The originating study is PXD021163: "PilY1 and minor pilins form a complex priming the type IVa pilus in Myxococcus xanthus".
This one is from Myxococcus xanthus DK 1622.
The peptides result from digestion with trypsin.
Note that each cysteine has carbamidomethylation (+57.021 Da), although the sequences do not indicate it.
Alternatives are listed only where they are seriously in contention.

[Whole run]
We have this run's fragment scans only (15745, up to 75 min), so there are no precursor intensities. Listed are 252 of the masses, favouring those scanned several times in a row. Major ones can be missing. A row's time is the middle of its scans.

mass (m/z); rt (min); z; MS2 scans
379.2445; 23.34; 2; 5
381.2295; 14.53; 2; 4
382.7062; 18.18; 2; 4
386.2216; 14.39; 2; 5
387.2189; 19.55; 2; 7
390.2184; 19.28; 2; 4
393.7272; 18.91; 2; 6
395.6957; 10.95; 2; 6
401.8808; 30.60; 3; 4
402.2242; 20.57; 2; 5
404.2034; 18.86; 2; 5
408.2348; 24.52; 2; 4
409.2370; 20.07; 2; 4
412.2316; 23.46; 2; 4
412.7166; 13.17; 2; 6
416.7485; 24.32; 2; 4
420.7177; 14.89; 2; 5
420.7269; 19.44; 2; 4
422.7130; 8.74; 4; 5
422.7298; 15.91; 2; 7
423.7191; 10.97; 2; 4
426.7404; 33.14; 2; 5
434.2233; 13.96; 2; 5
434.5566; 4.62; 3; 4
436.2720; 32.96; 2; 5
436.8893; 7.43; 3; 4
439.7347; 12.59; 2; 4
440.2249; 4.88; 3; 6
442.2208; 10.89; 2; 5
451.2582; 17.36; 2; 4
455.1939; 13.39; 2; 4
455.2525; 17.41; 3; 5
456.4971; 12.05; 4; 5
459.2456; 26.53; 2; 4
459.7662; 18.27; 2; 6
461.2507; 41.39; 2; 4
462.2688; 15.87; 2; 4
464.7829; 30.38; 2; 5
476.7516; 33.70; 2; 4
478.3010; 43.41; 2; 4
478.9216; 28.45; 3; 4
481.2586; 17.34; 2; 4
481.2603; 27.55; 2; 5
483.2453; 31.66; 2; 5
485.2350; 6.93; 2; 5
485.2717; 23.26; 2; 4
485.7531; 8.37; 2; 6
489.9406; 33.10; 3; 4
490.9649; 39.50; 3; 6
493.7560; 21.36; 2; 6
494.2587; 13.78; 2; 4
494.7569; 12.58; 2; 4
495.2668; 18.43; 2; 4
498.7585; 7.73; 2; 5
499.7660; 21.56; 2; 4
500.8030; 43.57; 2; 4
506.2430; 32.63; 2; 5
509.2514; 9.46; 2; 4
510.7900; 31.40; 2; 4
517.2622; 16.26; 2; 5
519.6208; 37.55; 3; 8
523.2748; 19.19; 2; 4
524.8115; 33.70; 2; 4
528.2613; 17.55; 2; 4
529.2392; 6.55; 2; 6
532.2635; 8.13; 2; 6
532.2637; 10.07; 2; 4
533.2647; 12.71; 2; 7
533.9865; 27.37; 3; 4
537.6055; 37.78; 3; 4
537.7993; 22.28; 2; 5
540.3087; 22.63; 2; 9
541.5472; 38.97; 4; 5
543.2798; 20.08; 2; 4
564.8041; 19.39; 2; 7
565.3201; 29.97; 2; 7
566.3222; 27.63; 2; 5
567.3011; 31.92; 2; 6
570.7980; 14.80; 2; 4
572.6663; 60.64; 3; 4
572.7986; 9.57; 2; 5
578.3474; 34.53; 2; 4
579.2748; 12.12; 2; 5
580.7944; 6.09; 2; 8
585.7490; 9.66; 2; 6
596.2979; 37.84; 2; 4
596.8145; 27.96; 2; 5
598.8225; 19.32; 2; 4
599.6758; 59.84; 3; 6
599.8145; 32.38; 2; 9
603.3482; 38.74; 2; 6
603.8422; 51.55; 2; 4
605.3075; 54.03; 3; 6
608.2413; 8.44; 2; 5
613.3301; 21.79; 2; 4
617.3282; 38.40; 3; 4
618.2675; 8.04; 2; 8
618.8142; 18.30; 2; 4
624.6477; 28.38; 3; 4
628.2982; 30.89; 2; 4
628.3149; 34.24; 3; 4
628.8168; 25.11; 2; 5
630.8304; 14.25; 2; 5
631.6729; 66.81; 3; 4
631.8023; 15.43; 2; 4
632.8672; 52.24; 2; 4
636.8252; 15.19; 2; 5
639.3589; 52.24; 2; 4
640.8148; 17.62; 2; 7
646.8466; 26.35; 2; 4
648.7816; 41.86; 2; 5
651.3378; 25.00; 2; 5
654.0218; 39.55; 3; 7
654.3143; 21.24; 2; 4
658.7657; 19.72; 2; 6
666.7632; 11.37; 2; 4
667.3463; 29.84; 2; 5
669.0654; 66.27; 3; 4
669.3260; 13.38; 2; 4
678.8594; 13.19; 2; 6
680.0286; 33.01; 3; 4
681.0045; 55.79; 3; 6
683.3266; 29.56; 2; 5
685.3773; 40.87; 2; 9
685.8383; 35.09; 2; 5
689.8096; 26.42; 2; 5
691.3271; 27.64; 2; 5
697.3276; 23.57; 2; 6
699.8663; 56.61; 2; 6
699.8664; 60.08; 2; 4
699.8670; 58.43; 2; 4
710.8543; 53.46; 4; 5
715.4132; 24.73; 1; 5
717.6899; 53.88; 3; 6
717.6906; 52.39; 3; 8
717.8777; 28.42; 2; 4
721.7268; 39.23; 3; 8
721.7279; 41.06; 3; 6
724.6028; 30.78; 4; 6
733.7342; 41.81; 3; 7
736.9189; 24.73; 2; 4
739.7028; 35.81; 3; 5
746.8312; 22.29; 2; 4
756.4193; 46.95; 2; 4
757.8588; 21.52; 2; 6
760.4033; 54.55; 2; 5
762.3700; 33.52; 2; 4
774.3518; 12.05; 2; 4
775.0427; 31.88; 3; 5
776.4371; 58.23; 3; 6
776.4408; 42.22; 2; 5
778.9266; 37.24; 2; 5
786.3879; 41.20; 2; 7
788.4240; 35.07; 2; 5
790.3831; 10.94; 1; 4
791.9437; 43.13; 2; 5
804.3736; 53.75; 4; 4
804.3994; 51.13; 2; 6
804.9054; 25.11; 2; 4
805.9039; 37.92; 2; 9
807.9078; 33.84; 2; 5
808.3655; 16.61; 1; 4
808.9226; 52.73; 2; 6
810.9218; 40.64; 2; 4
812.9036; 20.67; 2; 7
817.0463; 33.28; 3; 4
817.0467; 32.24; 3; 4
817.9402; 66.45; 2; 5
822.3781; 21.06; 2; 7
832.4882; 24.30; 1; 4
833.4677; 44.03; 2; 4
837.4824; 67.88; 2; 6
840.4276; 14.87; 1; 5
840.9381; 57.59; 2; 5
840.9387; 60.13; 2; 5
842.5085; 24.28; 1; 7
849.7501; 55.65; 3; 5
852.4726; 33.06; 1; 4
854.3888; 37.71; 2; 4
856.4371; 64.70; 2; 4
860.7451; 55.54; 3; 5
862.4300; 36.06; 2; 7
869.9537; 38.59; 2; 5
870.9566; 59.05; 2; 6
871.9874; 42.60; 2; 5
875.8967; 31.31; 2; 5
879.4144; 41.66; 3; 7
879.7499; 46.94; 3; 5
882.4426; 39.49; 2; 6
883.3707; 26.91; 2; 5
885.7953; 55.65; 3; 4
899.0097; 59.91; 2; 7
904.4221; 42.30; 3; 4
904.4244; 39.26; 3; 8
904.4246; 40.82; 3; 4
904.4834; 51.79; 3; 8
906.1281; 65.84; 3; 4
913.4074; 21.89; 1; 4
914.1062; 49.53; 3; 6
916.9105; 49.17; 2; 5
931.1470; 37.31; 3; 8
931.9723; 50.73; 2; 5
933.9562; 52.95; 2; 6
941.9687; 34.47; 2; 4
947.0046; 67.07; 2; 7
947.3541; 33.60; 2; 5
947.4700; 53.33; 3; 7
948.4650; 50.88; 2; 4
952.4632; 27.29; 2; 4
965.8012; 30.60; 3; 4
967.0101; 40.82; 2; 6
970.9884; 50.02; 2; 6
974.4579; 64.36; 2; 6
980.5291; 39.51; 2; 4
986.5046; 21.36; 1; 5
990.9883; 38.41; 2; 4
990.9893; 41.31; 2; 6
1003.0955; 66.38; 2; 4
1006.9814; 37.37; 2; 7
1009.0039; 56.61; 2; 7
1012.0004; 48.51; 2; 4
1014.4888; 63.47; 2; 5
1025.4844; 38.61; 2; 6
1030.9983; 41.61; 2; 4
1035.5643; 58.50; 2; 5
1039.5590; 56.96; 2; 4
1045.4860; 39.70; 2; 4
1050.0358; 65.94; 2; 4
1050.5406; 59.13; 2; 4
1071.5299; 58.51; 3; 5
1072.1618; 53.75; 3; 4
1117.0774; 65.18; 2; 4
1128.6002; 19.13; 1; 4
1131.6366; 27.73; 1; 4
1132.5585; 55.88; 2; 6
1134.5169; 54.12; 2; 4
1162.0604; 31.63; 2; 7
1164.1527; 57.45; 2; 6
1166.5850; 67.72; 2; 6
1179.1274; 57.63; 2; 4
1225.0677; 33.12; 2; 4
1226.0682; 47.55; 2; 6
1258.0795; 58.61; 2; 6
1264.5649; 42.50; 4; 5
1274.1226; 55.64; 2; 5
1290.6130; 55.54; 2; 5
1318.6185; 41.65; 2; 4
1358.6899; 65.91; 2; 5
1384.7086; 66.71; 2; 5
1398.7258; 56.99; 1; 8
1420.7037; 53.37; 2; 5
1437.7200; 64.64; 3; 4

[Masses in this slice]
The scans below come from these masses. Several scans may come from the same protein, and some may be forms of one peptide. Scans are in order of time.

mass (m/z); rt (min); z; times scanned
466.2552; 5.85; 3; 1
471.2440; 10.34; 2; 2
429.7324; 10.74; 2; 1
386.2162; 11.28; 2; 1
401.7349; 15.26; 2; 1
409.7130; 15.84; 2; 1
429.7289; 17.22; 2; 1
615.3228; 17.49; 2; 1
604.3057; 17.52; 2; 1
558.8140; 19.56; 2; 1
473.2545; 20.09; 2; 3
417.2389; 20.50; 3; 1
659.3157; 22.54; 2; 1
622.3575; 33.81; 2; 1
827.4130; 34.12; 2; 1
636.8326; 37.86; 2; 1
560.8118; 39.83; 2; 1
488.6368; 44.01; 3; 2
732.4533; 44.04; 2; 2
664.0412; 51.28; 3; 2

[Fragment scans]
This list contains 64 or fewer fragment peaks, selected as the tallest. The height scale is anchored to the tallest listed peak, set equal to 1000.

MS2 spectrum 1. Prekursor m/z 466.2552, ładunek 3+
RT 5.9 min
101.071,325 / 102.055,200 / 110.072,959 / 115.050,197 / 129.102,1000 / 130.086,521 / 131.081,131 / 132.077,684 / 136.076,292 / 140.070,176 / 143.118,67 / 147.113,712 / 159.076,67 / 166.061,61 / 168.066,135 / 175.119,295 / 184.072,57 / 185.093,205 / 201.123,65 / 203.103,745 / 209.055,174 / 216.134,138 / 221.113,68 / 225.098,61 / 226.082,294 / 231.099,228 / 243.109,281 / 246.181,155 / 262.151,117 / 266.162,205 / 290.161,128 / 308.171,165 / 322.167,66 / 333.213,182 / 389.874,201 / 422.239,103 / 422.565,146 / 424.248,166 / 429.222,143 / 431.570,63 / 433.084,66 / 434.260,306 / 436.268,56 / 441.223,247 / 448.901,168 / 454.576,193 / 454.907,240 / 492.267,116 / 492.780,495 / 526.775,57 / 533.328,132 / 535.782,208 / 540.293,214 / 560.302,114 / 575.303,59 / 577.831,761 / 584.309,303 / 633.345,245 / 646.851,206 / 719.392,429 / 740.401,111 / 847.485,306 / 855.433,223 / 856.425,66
Fragment ions:
147.113 → y_1+ +K
246.181 → y_2+ +V
333.213 → y_3+ +S
434.260 → y_4+ +T
533.328 → y_5+ +V
719.392 → y_7+ +GE
847.485 → y_8+ +K
424.248 → y_8++
492.780 → y_9++ +H
577.831 → y_11++ +GI
243.109 → b_2+ +NQ
129.102 → y_1-H2O+
130.086 → y_1-NH3+
633.345 → y_12-NH3++
225.098 → b_2-H2O+
226.082 → b_2-NH3+
308.171 → int(GIH)
436.268 → int(GIHK)
101.071 → Imm-Q
102.055 → Imm-E
110.072 → Imm-H
Best candidate: NQGIHKGEVTSVK
Confidence: 0.99

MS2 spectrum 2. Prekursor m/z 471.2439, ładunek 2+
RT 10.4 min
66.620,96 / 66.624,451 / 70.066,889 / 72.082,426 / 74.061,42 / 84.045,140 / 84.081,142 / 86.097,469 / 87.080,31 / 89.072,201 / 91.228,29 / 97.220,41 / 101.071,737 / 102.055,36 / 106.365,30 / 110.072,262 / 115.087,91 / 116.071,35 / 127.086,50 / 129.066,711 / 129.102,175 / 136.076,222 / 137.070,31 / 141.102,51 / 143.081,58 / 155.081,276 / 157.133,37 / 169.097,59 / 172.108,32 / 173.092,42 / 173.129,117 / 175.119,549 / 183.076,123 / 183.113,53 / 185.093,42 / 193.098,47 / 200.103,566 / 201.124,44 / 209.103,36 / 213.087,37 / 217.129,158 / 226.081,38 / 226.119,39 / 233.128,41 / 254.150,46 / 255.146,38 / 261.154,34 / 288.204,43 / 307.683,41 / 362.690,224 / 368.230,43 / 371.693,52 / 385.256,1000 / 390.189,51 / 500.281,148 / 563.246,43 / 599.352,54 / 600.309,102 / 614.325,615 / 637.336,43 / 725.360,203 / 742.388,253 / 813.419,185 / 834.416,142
Fragment ions:
175.119 → y_1+ +R
288.204 → y_2+ +L
385.256 → y_3+ +P
500.281 → y_4+ +D
614.325 → y_5+ +N
742.388 → y_6+ +Q
371.693 → y_6++
813.419 → y_7+ +A
129.066 → b_2+ +GA
200.103 → b_3+ +A
368.230 → y_3-NH3+
725.360 → y_6-NH3+
362.690 → y_6-H2O++
101.071 → a_2+
172.108 → a_3+
115.087 → int(AA-CO)
143.081 → int(AA)
185.093 → int(DP-CO)
213.087 → int(DP)
70.066 → Imm-P
84.045 → Imm-Q-NH3
86.097 → Imm-L/I
Best candidate: GAAQNDPLR
Confidence: 0.99

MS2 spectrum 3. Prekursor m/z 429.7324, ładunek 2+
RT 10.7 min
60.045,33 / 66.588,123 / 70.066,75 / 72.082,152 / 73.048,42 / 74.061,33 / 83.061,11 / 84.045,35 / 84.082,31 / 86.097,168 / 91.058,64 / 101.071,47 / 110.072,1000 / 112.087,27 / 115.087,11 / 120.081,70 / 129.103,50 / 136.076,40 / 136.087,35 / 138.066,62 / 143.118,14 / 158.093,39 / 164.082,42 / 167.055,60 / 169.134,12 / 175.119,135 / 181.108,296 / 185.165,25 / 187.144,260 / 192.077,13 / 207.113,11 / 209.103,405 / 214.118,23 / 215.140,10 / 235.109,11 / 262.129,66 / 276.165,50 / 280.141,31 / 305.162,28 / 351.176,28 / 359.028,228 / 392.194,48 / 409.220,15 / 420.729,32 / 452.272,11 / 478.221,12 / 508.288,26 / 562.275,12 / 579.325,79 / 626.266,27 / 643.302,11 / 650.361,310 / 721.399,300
Fragment ions:
175.119 → y_1+ +R
409.220 → y_3+ +SF
508.288 → y_4+ +V
579.325 → y_5+ +A
650.361 → y_6+ +A
721.399 → y_7+ +A
209.103 → b_2+ +HA
280.141 → b_3+ +A
351.176 → b_4+ +A
158.093 → y_1-NH3+
305.162 → y_2-NH3+
392.194 → y_3-NH3+
262.129 → b_3-H2O+
181.108 → a_2+
420.729 → p-H2O++
207.113 → int(SF-CO)
214.118 → int(AAA)
235.109 → int(SF)
60.045 → Imm-S
72.082 → Imm-V
110.072 → Imm-H
112.087 → Imm-R-NH3
120.081 → Imm-F
Best candidate: HAAAVSFR
Confidence: 0.99

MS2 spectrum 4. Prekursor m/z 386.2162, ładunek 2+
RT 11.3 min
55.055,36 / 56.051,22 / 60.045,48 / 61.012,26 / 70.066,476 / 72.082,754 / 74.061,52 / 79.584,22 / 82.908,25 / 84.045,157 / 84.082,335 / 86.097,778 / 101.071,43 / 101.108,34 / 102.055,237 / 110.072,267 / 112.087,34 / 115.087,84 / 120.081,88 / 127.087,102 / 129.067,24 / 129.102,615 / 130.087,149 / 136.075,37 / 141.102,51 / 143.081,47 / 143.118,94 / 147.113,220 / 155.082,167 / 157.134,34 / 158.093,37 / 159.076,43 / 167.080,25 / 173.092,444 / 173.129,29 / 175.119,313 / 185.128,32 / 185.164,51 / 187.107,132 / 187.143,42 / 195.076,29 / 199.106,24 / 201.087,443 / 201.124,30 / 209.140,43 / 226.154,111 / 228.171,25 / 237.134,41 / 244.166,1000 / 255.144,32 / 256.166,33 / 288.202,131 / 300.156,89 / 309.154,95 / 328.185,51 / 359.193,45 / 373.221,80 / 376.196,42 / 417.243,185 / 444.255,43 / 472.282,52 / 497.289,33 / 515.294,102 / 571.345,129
Fragment ions:
147.113 → y_1+ +K
244.166 → y_2+ +P
359.193 → y_3+ +D
472.282 → y_4+ +I
571.345 → y_5+ +V
201.087 → b_2+ +AE
300.156 → b_3+ +V
129.102 → y_1-H2O+
130.087 → y_1-NH3+
226.154 → y_2-H2O+
173.092 → a_2+
328.185 → int(VID)
70.066 → Imm-P
72.082 → Imm-V
84.045 → Imm-E-H2O
84.082 → Imm-K-NH3
86.097 → Imm-L/I
101.108 → Imm-K
102.055 → Imm-E
Best candidate: AEVIDPK
Confidence: 0.99

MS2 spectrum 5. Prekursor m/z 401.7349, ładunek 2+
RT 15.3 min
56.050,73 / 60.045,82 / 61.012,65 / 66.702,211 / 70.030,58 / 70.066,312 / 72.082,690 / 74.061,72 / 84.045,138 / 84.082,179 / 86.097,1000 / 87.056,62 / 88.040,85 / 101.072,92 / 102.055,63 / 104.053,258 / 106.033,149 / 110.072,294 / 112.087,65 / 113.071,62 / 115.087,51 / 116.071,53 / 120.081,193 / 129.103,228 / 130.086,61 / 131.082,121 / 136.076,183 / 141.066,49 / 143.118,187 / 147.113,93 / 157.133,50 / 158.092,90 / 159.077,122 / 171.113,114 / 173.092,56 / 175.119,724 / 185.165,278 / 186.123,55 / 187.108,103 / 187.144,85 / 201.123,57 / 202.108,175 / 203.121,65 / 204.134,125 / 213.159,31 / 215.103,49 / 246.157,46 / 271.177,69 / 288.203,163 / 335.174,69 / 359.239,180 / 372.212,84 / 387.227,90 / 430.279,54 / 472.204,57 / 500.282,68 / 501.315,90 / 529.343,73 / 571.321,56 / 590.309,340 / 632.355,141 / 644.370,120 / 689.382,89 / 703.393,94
Fragment ions:
175.119 → y_1+ +R
288.203 → y_2+ +L
501.315 → y_4+ +NV
632.355 → y_5+ +M
689.382 → y_6+ +G
171.113 → b_2+ +IG
158.092 → y_1-NH3+
271.177 → y_2-NH3+
143.118 → a_2+
72.082 → Imm-V
86.097 → Imm-L/I
87.056 → Imm-N
104.053 → Imm-M
112.087 → Imm-R-NH3
Best candidate: IGMNVLR
Confidence: 0.65
Close rivals: VAMVVQR (prob. 0.20)
Another sequence also explains some of the peaks.

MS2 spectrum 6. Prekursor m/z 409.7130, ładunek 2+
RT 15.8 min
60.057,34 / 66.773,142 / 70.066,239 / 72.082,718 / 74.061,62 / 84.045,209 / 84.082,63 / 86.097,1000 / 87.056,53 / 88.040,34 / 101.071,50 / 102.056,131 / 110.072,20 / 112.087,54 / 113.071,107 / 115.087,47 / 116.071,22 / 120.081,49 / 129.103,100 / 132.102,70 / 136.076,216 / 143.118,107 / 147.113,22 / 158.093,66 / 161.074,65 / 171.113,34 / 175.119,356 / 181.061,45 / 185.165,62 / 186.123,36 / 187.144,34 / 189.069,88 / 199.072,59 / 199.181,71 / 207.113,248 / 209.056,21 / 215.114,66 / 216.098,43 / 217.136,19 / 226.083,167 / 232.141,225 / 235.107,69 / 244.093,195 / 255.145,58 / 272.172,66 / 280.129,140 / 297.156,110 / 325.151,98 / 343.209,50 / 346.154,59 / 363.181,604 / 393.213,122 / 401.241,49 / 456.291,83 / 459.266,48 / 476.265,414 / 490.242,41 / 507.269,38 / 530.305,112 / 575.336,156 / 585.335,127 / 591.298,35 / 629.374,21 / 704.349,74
Fragment ions:
175.119 → y_1+ +R
232.141 → y_2+ +G
363.181 → y_3+ +M
476.265 → y_4+ +I
575.336 → y_5+ +V
244.093 → b_2+ +EN
158.093 → y_1-NH3+
215.114 → y_2-NH3+
346.154 → y_3-NH3+
226.083 → b_2-H2O+
325.151 → b_3-H2O+
102.056 → a_1+
216.098 → a_2+
161.074 → int(MG-CO)
189.069 → int(MG)
72.082 → Imm-V
84.045 → Imm-E-H2O
86.097 → Imm-L/I
87.056 → Imm-N
112.087 → Imm-R-NH3
Best candidate: ENVIMGR
Confidence: 0.99

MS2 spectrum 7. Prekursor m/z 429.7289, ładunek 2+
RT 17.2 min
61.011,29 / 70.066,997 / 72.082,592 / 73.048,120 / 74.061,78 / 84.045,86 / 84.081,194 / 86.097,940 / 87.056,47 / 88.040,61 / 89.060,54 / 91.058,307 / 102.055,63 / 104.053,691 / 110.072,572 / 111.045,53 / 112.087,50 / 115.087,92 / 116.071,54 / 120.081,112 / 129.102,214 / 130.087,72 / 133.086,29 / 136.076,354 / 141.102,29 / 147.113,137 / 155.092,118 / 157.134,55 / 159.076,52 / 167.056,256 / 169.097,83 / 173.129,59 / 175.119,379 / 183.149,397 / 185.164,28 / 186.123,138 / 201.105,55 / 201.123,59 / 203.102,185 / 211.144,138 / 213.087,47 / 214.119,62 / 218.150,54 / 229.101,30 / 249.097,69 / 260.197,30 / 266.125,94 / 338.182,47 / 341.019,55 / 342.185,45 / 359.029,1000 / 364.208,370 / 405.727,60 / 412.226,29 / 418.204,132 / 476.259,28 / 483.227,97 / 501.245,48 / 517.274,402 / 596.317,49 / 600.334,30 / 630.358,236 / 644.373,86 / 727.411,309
Fragment ions:
175.119 → y_1+ +R
418.204 → y_3+ +QD
517.274 → y_4+ +V
630.358 → y_5+ +I
727.411 → y_6+ +P
364.208 → y_6++
229.101 → b_2+ +MP
342.185 → b_3+ +I
201.105 → a_2+
183.149 → int(PI-CO)
211.144 → int(PI)
70.066 → Imm-P
72.082 → Imm-V
84.045 → Imm-Q-NH3
86.097 → Imm-L/I
88.040 → Imm-D
104.053 → Imm-M
112.087 → Imm-R-NH3
Best candidate: MPIVQDR
Confidence: 0.98

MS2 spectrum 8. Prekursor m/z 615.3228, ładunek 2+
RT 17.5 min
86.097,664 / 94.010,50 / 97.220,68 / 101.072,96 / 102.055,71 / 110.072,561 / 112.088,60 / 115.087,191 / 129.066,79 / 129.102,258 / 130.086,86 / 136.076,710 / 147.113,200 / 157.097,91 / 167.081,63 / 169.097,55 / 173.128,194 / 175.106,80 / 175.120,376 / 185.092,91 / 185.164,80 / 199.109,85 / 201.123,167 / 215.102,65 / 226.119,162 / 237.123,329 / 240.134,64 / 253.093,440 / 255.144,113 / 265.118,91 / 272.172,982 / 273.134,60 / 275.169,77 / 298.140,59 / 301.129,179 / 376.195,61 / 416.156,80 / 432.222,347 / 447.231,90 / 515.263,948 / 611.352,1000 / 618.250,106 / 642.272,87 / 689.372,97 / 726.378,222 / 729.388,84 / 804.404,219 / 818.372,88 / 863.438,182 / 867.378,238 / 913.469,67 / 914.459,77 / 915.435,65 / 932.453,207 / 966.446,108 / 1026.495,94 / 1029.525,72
Fragment ions:
147.113 → y_1+ +K
275.169 → y_2+ +Q
689.372 → y_6+
804.404 → y_7+ +D
932.453 → y_8+ +Q
1029.525 → y_9+ +P
515.263 → y_9++
201.123 → b_2+ +LS
129.102 → y_1-H2O+
130.086 → y_1-NH3+
914.459 → y_8-H2O+
915.435 → y_8-NH3+
173.128 → a_2+
642.272 → int(PQDTEA)
86.097 → Imm-L/I
101.072 → Imm-Q
102.055 → Imm-E
Best candidate: LSPQDTEALQK
Confidence: 0.99

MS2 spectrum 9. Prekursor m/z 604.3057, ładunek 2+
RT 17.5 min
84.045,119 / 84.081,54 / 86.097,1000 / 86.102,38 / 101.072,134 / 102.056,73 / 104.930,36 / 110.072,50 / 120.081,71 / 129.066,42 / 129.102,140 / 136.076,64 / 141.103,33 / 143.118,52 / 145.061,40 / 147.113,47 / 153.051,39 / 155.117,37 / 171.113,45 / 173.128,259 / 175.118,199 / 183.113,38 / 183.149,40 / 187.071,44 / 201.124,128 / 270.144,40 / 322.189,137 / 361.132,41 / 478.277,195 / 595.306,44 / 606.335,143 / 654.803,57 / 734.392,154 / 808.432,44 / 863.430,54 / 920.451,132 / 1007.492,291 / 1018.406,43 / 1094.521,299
Fragment ions:
175.118 → y_1+ +R
322.189 → y_2+ +F
478.277 → y_4+ +GV
606.335 → y_5+ +Q
734.392 → y_6+ +Q
863.430 → y_7+ +E
920.451 → y_8+ +G
1007.492 → y_9+ +S
1094.521 → y_10+ +S
201.124 → b_2+ +IS
183.113 → b_2-H2O+
270.144 → b_3-H2O+
173.128 → a_2+
595.306 → p-H2O++
145.061 → int(SG)
187.071 → int(GE)
361.132 → int(SSGE)
84.045 → Imm-E-H2O
86.097 → Imm-L/I
101.072 → Imm-Q
102.056 → Imm-E
120.081 → Imm-F
Best candidate: ISSGEQQGVFR
Confidence: 0.99

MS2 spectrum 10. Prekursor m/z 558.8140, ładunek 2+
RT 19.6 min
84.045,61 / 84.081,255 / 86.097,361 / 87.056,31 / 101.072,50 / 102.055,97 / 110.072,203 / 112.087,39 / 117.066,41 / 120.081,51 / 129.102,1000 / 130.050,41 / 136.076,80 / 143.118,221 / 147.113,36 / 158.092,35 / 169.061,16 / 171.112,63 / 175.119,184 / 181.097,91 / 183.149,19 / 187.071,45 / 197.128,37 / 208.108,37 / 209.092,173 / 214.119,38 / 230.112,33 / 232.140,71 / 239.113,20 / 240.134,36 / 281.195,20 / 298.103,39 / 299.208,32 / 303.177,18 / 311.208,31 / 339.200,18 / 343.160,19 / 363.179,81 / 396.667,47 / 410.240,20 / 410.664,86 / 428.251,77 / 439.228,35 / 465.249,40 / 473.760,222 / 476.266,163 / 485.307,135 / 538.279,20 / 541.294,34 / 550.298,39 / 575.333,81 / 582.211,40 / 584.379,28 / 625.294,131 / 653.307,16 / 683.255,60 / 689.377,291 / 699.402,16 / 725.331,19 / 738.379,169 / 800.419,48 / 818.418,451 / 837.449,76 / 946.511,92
Against scan 6, the neutral mass is about 298.20 Da heavier. The peaks in common include scan 6's y_1+, y_2+, y_3+, y_4+ and y_5+.
Fragment ions:
175.119 → y_1+ +R
232.140 → y_2+ +G
363.179 → y_3+ +M
476.266 → y_4+ +I
575.333 → y_5+ +V
689.377 → y_6+ +N
818.418 → y_7+ +E
946.511 → y_8+ +K
473.760 → y_8++
171.112 → b_2+ +GL
299.208 → b_3+ +K
428.251 → b_4+ +E
158.092 → y_1-NH3+
465.249 → y_8-NH3++
281.195 → b_3-H2O+
410.240 → b_4-H2O+
143.118 → a_2+
550.298 → p-NH3++
214.119 → int(NV)
343.160 → int(ENV)
84.045 → Imm-E-H2O
84.081 → Imm-K-NH3
86.097 → Imm-L/I
87.056 → Imm-N
102.055 → Imm-E
112.087 → Imm-R-NH3
Best candidate: GLKENVIMGR
Confidence: 0.99

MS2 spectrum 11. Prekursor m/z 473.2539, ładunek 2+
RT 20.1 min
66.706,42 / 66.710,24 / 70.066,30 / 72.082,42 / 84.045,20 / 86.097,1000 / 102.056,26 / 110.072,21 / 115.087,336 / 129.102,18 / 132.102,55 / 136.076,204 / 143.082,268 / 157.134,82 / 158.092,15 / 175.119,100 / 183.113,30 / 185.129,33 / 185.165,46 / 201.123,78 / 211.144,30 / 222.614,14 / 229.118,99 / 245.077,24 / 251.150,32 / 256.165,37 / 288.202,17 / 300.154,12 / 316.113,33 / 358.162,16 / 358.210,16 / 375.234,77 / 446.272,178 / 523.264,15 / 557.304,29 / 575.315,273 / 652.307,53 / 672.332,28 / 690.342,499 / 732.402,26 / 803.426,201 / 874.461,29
Fragment ions:
175.119 → y_1+ +R
288.202 → y_2+ +L
375.234 → y_3+ +S
446.272 → y_4+ +A
575.315 → y_5+ +E
690.342 → y_6+ +D
803.426 → y_7+ +L
874.461 → y_8+ +A
143.082 → b_2+ +AA
256.165 → b_3+ +L
158.092 → y_1-NH3+
358.210 → y_3-NH3+
557.304 → y_5-H2O+
672.332 → y_6-H2O+
115.087 → a_2+
157.134 → int(AL-CO)
183.113 → int(SL-H2O)
185.129 → int(AL)
201.123 → int(SL)
229.118 → int(LD)
245.077 → int(DE)
300.154 → int(ALD)
316.113 → int(DEA)
358.162 → int(LDE)
84.045 → Imm-E-H2O
86.097 → Imm-L/I
102.056 → Imm-E
Best candidate: AALDEASLR
Confidence: 0.99

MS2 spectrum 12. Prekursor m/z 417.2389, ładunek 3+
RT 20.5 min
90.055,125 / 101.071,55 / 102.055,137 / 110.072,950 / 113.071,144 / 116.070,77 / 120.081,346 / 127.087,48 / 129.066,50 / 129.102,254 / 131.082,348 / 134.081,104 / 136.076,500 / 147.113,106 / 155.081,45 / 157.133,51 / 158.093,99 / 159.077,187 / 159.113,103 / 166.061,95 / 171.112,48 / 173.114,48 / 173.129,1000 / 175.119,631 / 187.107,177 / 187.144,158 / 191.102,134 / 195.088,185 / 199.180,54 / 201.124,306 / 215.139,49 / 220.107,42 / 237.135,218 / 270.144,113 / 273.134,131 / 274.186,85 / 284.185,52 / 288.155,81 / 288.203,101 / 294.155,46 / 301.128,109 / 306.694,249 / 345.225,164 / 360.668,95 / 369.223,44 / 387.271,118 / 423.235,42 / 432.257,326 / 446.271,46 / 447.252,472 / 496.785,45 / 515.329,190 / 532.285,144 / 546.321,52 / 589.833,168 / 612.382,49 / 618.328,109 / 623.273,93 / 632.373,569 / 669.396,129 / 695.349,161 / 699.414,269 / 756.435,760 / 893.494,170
Fragment ions:
175.119 → y_1+ +R
274.186 → y_2+ +V
345.225 → y_3+ +A
173.114 → y_3++
515.329 → y_5+ +GL
699.414 → y_7+ +PS
756.435 → y_8+ +G
893.494 → y_9+ +H
447.252 → y_9++
496.785 → y_10++ +V
546.321 → y_11++ +V
589.833 → y_12++ +S
159.077 → b_2+ +AS
158.093 → y_1-NH3+
131.082 → a_2+
294.155 → int(VHG)
423.235 → int(SVVH)
110.072 → Imm-H
Best candidate: ASVVHGPSGLAVR
Confidence: 0.98

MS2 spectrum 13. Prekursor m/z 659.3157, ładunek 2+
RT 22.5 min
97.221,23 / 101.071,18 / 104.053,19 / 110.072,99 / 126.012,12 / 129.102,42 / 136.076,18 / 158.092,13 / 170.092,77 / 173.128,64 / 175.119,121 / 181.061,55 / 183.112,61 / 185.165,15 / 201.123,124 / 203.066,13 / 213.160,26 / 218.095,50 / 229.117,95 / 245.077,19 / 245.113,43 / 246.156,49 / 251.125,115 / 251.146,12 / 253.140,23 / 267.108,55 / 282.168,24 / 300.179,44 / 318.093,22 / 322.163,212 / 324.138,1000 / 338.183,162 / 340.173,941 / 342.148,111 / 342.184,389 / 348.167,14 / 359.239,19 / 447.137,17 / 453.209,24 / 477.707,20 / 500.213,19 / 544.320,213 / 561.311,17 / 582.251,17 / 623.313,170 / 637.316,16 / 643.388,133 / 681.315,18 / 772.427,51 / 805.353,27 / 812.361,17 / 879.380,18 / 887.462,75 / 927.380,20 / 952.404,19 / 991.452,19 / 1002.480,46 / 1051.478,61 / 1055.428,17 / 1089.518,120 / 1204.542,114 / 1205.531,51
Fragment ions:
175.119 → y_1+ +R
246.156 → y_2+ +A
359.239 → y_3+ +L
544.320 → y_5+ +GQ
643.388 → y_6+ +V
772.427 → y_7+ +E
887.462 → y_8+ +D
1002.480 → y_9+ +D
1089.518 → y_10+ +S
1204.542 → y_11+ +D
229.117 → b_2+ +ID
158.092 → y_1-NH3+
201.123 → a_2+
318.093 → int(DSD)
447.137 → int(SDDE)
101.071 → Imm-Q
Best candidate: IDSDDEVGQLAR
Confidence: 0.99

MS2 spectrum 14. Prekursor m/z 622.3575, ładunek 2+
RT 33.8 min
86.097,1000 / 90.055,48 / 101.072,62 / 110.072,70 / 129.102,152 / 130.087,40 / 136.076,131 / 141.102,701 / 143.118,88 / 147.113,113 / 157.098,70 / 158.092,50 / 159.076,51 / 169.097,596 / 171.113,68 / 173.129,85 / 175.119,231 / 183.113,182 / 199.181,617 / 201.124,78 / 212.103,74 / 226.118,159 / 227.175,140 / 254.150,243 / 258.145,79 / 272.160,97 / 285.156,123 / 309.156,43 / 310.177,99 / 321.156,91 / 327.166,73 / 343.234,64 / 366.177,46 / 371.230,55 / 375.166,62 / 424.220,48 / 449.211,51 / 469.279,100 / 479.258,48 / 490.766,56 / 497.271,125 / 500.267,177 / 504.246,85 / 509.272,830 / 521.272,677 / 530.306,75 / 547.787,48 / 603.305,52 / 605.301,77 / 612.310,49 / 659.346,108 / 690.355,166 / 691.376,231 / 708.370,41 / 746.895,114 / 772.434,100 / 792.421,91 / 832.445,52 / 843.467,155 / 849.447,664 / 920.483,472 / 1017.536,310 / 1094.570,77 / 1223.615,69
Fragment ions:
147.113 → y_1+ +K
310.177 → y_2+ +Y
424.220 → y_3+ +N
521.272 → y_4+ +P
691.376 → y_6+ +GL
792.421 → y_7+ +T
849.447 → y_8+ +G
920.483 → y_9+ +A
1017.536 → y_10+ +P
509.272 → y_10++
227.175 → b_2+ +LI
129.102 → y_1-H2O+
130.087 → y_1-NH3+
504.246 → y_4-NH3+
500.267 → y_10-H2O++
199.181 → a_2+
141.102 → int(PA-CO)
143.118 → int(GL-CO)
159.076 → int(GT)
169.097 → int(PA)
171.113 → int(GL)
212.103 → int(PN)
226.118 → int(PAG)
327.166 → int(PAGT)
375.166 → int(PNY)
497.271 → int(PAGTGL)
86.097 → Imm-L/I
136.076 → Imm-Y
Best candidate: LIPAGTGLPNYK
Confidence: 0.99
Further peaks fit a co-eluting peptide: LSAVLGVEGGHAIEGQVAR, charge 3, m/z 621.67; its peaks: y_1+ 175.119, b_2+ 201.124, b_3+ 272.160, b_4+ 371.230, y_5+ 530.306, y_6+ 659.346, y_7+ 772.434, y_8+ 843.467, y_11+ 1094.570, y_12+ 1223.615

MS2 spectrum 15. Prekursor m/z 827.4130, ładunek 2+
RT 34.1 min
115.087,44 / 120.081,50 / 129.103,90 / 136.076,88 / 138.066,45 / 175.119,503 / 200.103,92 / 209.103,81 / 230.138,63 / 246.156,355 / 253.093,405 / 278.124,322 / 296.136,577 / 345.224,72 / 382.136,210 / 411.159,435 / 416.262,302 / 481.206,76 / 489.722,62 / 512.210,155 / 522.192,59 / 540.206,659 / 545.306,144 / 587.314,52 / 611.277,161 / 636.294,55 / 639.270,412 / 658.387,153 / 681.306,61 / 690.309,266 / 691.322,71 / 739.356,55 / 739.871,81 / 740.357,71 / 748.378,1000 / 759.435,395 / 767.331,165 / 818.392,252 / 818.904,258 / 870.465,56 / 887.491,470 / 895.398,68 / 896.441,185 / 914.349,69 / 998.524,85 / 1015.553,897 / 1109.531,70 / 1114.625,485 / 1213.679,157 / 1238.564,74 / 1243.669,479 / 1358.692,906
Fragment ions:
175.119 → y_1+ +R
246.156 → y_2+ +A
345.224 → y_3+ +V
416.262 → y_4+ +A
545.306 → y_5+ +E
658.387 → y_6+ +L
759.435 → y_7+ +T
887.491 → y_8+ +Q
1015.553 → y_9+ +Q
1114.625 → y_10+ +V
1243.669 → y_11+ +E
1358.692 → y_12+ +D
748.378 → y_13++ +H
296.136 → b_3+ +SAH
411.159 → b_4+ +D
540.206 → b_5+ +E
639.270 → b_6+ +V
767.331 → b_7+ +Q
895.398 → b_8+ +Q
1109.531 → b_10+ +TL
1238.564 → b_11+ +E
740.357 → b_14++ +AVA
870.465 → y_8-NH3+
998.524 → y_9-NH3+
739.871 → y_13-NH3++
278.124 → b_3-H2O+
522.192 → b_5-H2O+
489.722 → b_9-H2O++
611.277 → b_11-NH3++
512.210 → a_5+
818.904 → p-NH3++
209.103 → int(AH)
253.093 → int(HD)
382.136 → int(HDE)
481.206 → int(HDEV)
Best candidate: SAHDEVQQTLEAVAR
Confidence: 0.99

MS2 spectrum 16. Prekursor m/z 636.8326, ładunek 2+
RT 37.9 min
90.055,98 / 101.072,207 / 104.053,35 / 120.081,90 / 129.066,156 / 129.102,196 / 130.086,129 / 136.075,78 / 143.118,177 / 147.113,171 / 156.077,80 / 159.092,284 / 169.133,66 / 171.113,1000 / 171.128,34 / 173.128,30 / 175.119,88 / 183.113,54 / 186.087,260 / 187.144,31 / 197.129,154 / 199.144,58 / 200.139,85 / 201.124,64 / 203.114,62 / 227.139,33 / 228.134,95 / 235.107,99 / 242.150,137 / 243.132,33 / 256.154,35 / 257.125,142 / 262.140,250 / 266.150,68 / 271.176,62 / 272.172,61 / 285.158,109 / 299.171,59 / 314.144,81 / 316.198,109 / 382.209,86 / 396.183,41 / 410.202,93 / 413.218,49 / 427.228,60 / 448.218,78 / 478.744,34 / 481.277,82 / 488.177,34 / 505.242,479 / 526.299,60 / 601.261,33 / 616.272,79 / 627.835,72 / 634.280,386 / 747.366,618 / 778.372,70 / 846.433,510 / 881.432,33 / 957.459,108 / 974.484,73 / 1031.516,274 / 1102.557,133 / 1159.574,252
Fragment ions:
147.113 → y_1+ +K
262.140 → y_2+ +D
448.218 → y_3+ +W
505.242 → y_4+ +G
634.280 → y_5+ +E
747.366 → y_6+ +I
846.433 → y_7+ +V
974.484 → y_8+ +Q
1031.516 → y_9+ +G
1102.557 → y_10+ +A
1159.574 → y_11+ +G
171.113 → b_2+ +LG
242.150 → b_3+ +A
299.171 → b_4+ +G
427.228 → b_5+ +Q
526.299 → b_6+ +V
129.102 → y_1-H2O+
130.086 → y_1-NH3+
616.272 → y_5-H2O+
957.459 → y_8-NH3+
478.744 → y_8-H2O++
410.202 → b_5-NH3+
143.118 → a_2+
271.176 → a_4+
627.835 → p-H2O++
129.066 → int(GA)
186.087 → int(GQ)
200.139 → int(QV-CO)
228.134 → int(QV)
243.132 → int(IE)
257.125 → int(AGQ)
285.158 → int(GQV)
314.144 → int(GAGQ)
488.177 → int(EGWD)
101.072 → Imm-Q
159.092 → Imm-W
Best candidate: LGAGQVIEGWDK
Confidence: 0.99

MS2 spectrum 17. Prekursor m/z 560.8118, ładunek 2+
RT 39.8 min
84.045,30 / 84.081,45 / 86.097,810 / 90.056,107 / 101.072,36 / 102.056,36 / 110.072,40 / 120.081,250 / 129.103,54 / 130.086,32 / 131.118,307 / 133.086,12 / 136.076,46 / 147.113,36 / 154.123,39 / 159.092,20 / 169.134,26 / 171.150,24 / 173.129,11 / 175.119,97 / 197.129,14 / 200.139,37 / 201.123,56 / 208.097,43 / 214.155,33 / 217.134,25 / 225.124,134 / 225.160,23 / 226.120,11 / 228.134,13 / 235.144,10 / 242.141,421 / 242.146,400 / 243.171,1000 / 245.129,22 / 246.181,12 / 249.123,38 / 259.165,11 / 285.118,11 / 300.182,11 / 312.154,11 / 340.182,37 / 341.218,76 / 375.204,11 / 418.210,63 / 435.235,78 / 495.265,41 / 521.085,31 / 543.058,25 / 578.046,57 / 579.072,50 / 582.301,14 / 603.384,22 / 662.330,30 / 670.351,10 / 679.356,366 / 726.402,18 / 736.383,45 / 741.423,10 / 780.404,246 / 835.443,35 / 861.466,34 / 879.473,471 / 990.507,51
Fragment ions:
175.119 → y_1+ +R
435.235 → y_3+ +PY
582.301 → y_4+ +F
679.356 → y_5+ +P
340.182 → y_5++
780.404 → y_6+ +T
879.473 → y_7+ +V
341.218 → b_3+ +LQV
418.210 → y_3-NH3+
662.330 → y_5-NH3+
861.466 → y_7-H2O+
990.507 → y_8-NH3+
495.265 → y_8-H2O++
225.124 → b_2-NH3+
214.155 → a_2+
173.129 → int(VT-CO)
200.139 → int(QV-CO)
201.123 → int(VT)
217.134 → int(PF-CO)
228.134 → int(QV)
245.129 → int(PF)
84.045 → Imm-Q-NH3
86.097 → Imm-L/I
101.072 → Imm-Q
120.081 → Imm-F
136.076 → Imm-Y
Best candidate: LQVTPFPYR
Confidence: 0.99

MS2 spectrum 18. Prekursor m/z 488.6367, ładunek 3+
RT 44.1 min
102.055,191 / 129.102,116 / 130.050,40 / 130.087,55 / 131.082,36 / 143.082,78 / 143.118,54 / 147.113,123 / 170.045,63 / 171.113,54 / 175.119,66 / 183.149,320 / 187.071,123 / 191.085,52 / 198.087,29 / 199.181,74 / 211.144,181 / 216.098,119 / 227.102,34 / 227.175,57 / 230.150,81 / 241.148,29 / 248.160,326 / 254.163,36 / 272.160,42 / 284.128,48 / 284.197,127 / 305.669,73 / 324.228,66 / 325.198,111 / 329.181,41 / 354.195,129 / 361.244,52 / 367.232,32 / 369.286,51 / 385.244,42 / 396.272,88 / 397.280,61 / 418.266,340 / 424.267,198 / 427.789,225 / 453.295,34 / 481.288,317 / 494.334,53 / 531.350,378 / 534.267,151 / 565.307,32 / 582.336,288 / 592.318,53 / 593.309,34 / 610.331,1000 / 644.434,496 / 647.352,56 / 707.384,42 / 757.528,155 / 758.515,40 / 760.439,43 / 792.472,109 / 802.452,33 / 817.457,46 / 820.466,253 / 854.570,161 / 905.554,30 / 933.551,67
Fragment ions:
147.113 → y_1+ +K
248.160 → y_2+ +T
361.244 → y_3+ +I
418.266 → y_4+ +G
531.350 → y_5+ +L
644.434 → y_6+ +L
854.570 → y_8+ +PL
427.789 → y_8++
254.163 → b_2+ +RP
325.198 → b_3+ +A
424.267 → b_4+ +V
481.288 → b_5+ +G
241.148 → b_5++
610.331 → b_6+ +E
305.669 → b_6++
707.384 → b_7+ +P
354.195 → b_7++
820.466 → b_8+ +L
933.551 → b_9+ +L
129.102 → y_1-H2O+
130.087 → y_1-NH3+
230.150 → y_2-H2O+
592.318 → b_6-H2O+
593.309 → b_6-NH3+
802.452 → b_8-H2O+
396.272 → a_4+
453.295 → a_5+
582.336 → a_6+
792.472 → a_8+
905.554 → a_9+
143.118 → int(AV-CO)
171.113 → int(AV)
183.149 → int(PL-CO)
187.071 → int(GE)
199.181 → int(LL-CO)
211.144 → int(PL)
227.102 → int(EP)
227.175 → int(LL)
272.160 → int(GIT)
284.197 → int(LLG)
324.228 → int(PLL)
385.244 → int(LGIT)
397.280 → int(LLLG)
494.334 → int(PLLLG)
102.055 → Imm-E
Best candidate: RPAVGEPLLLGITK
Confidence: 0.99

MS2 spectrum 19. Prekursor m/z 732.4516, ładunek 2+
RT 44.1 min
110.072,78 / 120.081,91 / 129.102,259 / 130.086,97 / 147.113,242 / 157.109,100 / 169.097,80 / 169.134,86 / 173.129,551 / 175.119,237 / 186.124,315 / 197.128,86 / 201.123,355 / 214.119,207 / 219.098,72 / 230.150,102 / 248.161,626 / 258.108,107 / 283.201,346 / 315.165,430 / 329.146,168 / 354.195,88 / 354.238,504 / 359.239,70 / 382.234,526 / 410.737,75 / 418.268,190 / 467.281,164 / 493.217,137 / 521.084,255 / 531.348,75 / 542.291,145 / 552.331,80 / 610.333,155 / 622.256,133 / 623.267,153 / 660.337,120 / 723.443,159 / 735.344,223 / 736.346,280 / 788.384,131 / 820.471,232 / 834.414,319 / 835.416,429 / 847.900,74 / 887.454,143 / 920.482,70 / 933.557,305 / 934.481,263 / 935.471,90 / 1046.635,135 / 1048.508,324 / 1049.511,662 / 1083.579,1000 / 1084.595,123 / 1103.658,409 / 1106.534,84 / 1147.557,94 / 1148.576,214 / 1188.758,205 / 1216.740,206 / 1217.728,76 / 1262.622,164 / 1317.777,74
Same neutral mass as scan 18, at another charge and at about the same time. Shared peaks include that scan's b_6+, b_7++, b_8+, b_9+, y_1+, y_2+, y_4+ and y_5+.
Fragment ions:
147.113 → y_1+ +K
248.161 → y_2+ +T
418.268 → y_4+ +GI
531.348 → y_5+ +L
610.333 → b_6+
354.195 → b_7++ +P
820.471 → b_8+ +L
410.737 → b_8++
933.557 → b_9+ +L
467.281 → b_9++
1046.635 → b_10+ +L
1103.658 → b_11+ +G
552.331 → b_11++
1216.740 → b_12+ +I
1317.777 → b_13+ +T
129.102 → y_1-H2O+
130.086 → y_1-NH3+
230.150 → y_2-H2O+
723.443 → p-H2O++
Best candidate: RPAVGEPLLLGITK
Confidence: 0.99

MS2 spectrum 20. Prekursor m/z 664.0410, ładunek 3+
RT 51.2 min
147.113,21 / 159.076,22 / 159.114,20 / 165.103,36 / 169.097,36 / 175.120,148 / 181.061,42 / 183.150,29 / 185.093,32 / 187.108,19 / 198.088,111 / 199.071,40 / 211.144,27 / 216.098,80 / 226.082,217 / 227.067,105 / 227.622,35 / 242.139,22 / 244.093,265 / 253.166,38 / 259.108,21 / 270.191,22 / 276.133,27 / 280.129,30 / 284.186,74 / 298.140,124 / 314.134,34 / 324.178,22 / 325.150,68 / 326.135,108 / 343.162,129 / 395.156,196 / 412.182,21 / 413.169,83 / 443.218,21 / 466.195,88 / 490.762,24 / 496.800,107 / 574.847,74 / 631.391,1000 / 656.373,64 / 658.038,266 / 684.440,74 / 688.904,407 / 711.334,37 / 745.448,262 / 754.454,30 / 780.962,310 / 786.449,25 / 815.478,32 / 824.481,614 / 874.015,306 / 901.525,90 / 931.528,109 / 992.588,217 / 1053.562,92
Fragment ions:
175.120 → y_1+ +R
684.440 → y_6+
992.588 → y_9+ +PPN
496.800 → y_9++
574.847 → y_10++ +R
631.391 → y_11++ +L
688.904 → y_12++ +D
745.448 → y_13++ +L
780.962 → y_14++ +A
824.481 → y_15++ +S
874.015 → y_16++ +V
931.528 → y_17++ +D
244.093 → b_2+ +QD
343.162 → b_3+ +V
270.191 → y_2-H2O+
815.478 → y_15-H2O++
226.082 → b_2-H2O+
227.067 → b_2-NH3+
325.150 → b_3-H2O+
326.135 → b_3-NH3+
412.182 → b_4-H2O+
413.169 → b_4-NH3+
711.334 → b_7-H2O+
490.762 → b_9-H2O++
216.098 → a_2+
658.038 → p-H2O+++
159.076 → int(SA)
159.114 → int(VS-CO)
169.097 → int(VS-H2O)
187.108 → int(VS)
Best candidate: QDVSALDLRPPNPVLSLR
Confidence: 0.99

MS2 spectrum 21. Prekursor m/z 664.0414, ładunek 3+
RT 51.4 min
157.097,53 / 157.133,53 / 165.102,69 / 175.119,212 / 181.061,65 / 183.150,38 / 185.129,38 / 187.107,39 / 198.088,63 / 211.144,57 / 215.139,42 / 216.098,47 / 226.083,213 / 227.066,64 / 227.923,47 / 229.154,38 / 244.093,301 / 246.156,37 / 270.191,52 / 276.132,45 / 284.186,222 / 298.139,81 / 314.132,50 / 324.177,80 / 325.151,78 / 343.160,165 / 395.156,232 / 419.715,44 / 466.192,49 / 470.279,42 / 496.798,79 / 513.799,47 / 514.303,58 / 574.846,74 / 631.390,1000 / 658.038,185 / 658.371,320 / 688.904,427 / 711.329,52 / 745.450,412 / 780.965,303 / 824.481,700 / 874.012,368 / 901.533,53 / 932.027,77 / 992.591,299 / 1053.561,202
The same precursor as scan 20 and at about the same time. Recurring here: that scan's y_9++, y_10++, y_11++, y_12++, y_13++, y_14++, y_15++ and y_16++.
Fragment ions:
175.119 → y_1+ +R
992.591 → y_9+
496.798 → y_9++
574.846 → y_10++ +R
631.390 → y_11++ +L
688.904 → y_12++ +D
745.450 → y_13++ +L
780.965 → y_14++ +A
824.481 → y_15++ +S
874.012 → y_16++ +V
244.093 → b_2+ +QD
343.160 → b_3+ +V
270.191 → y_2-H2O+
226.083 → b_2-H2O+
227.066 → b_2-NH3+
325.151 → b_3-H2O+
711.329 → b_7-H2O+
216.098 → a_2+
658.038 → p-H2O+++
658.371 → p-NH3+++
157.133 → int(AL-CO)
185.129 → int(AL)
187.107 → int(VS)
Best candidate: QDVSALDLRPPNPVLSLR
Confidence: 0.99

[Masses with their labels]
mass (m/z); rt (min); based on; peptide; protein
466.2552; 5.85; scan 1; NQGIHKGEVTSVK; Lipoprotein (Q1DCX1)
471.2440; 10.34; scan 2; GAAQNDPLR; Uncharacterized protein (Q1D5X4)
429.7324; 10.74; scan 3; HAAAVSFR; Outer membrane protein beta-barrel domain-containing protein (Q1CWS8)
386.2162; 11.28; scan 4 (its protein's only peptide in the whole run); AEVIDPK; greA (rests on one peptide)
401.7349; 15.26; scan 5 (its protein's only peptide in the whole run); IGMNVLR (uncertain); DUF417 domain-containing protein (Q1D1S7), if the peptide is right (rests on one peptide)
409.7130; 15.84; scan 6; ENVIMGR; rpoC
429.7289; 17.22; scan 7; MPIVQDR; Hsp70 family protein (A0A4Y6CB48)
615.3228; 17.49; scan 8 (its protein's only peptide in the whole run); LSPQDTEALQK; Non-ribosomal peptide synthase (Q1D3K4) (rests on one peptide)
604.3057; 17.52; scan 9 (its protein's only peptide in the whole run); ISSGEQQGVFR; mreC (rests on one peptide)
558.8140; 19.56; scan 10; GLKENVIMGR; rpoC
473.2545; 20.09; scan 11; AALDEASLR; MotA/TolQ/ExbB proton channel family protein (Q1CX94)
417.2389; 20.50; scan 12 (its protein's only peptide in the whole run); ASVVHGPSGLAVR; Aspartate ammonia-lyase (Q1D6X5) (rests on one peptide)
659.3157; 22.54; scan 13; IDSDDEVGQLAR; Methyl accepting chemotaxis protein (Q1D668)
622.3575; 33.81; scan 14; LIPAGTGLPNYK; rpoC
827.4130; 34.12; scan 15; SAHDEVQQTLEAVAR; Methyl accepting chemotaxis protein (Q1D668)
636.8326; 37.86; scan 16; LGAGQVIEGWDK; Peptidyl-prolyl cis-trans isomerase (Q1CXA7)
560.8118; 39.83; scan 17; LQVTPFPYR; Outer membrane protein beta-barrel domain-containing protein (Q1CWS8)
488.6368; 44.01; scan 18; RPAVGEPLLLGITK; rpoC
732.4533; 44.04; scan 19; RPAVGEPLLLGITK; rpoC
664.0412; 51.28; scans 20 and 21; QDVSALDLRPPNPVLSLR; Lipoprotein (Q1DCX1)

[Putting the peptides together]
- Scans 1, 20 and 21: 2 peptides of Lipoprotein (MXAN_1243, Q1DCX1). These scans cover residues 77-89 and 128-145 of its 190 residues.
- Scans 3 and 17: 2 peptides of Outer membrane protein beta-barrel domain-containing protein (MXAN_7032, Q1CWS8). These scans cover residues 115-122 and 229-237 of its 289 residues.
- Scans 6, 10, 14, 18 and 19: 4 peptides of DNA-directed RNA polymerase subunit beta' (rpoC, Q1D7U2). These scans cover residues 1289-1302 and 1337-1358 of its 1403 residues.
- Scans 13 and 15: 2 peptides of Methyl accepting chemotaxis protein (MXAN_3668, Q1D668). These scans cover residues 62-76 and 208-219 of its 510 residues.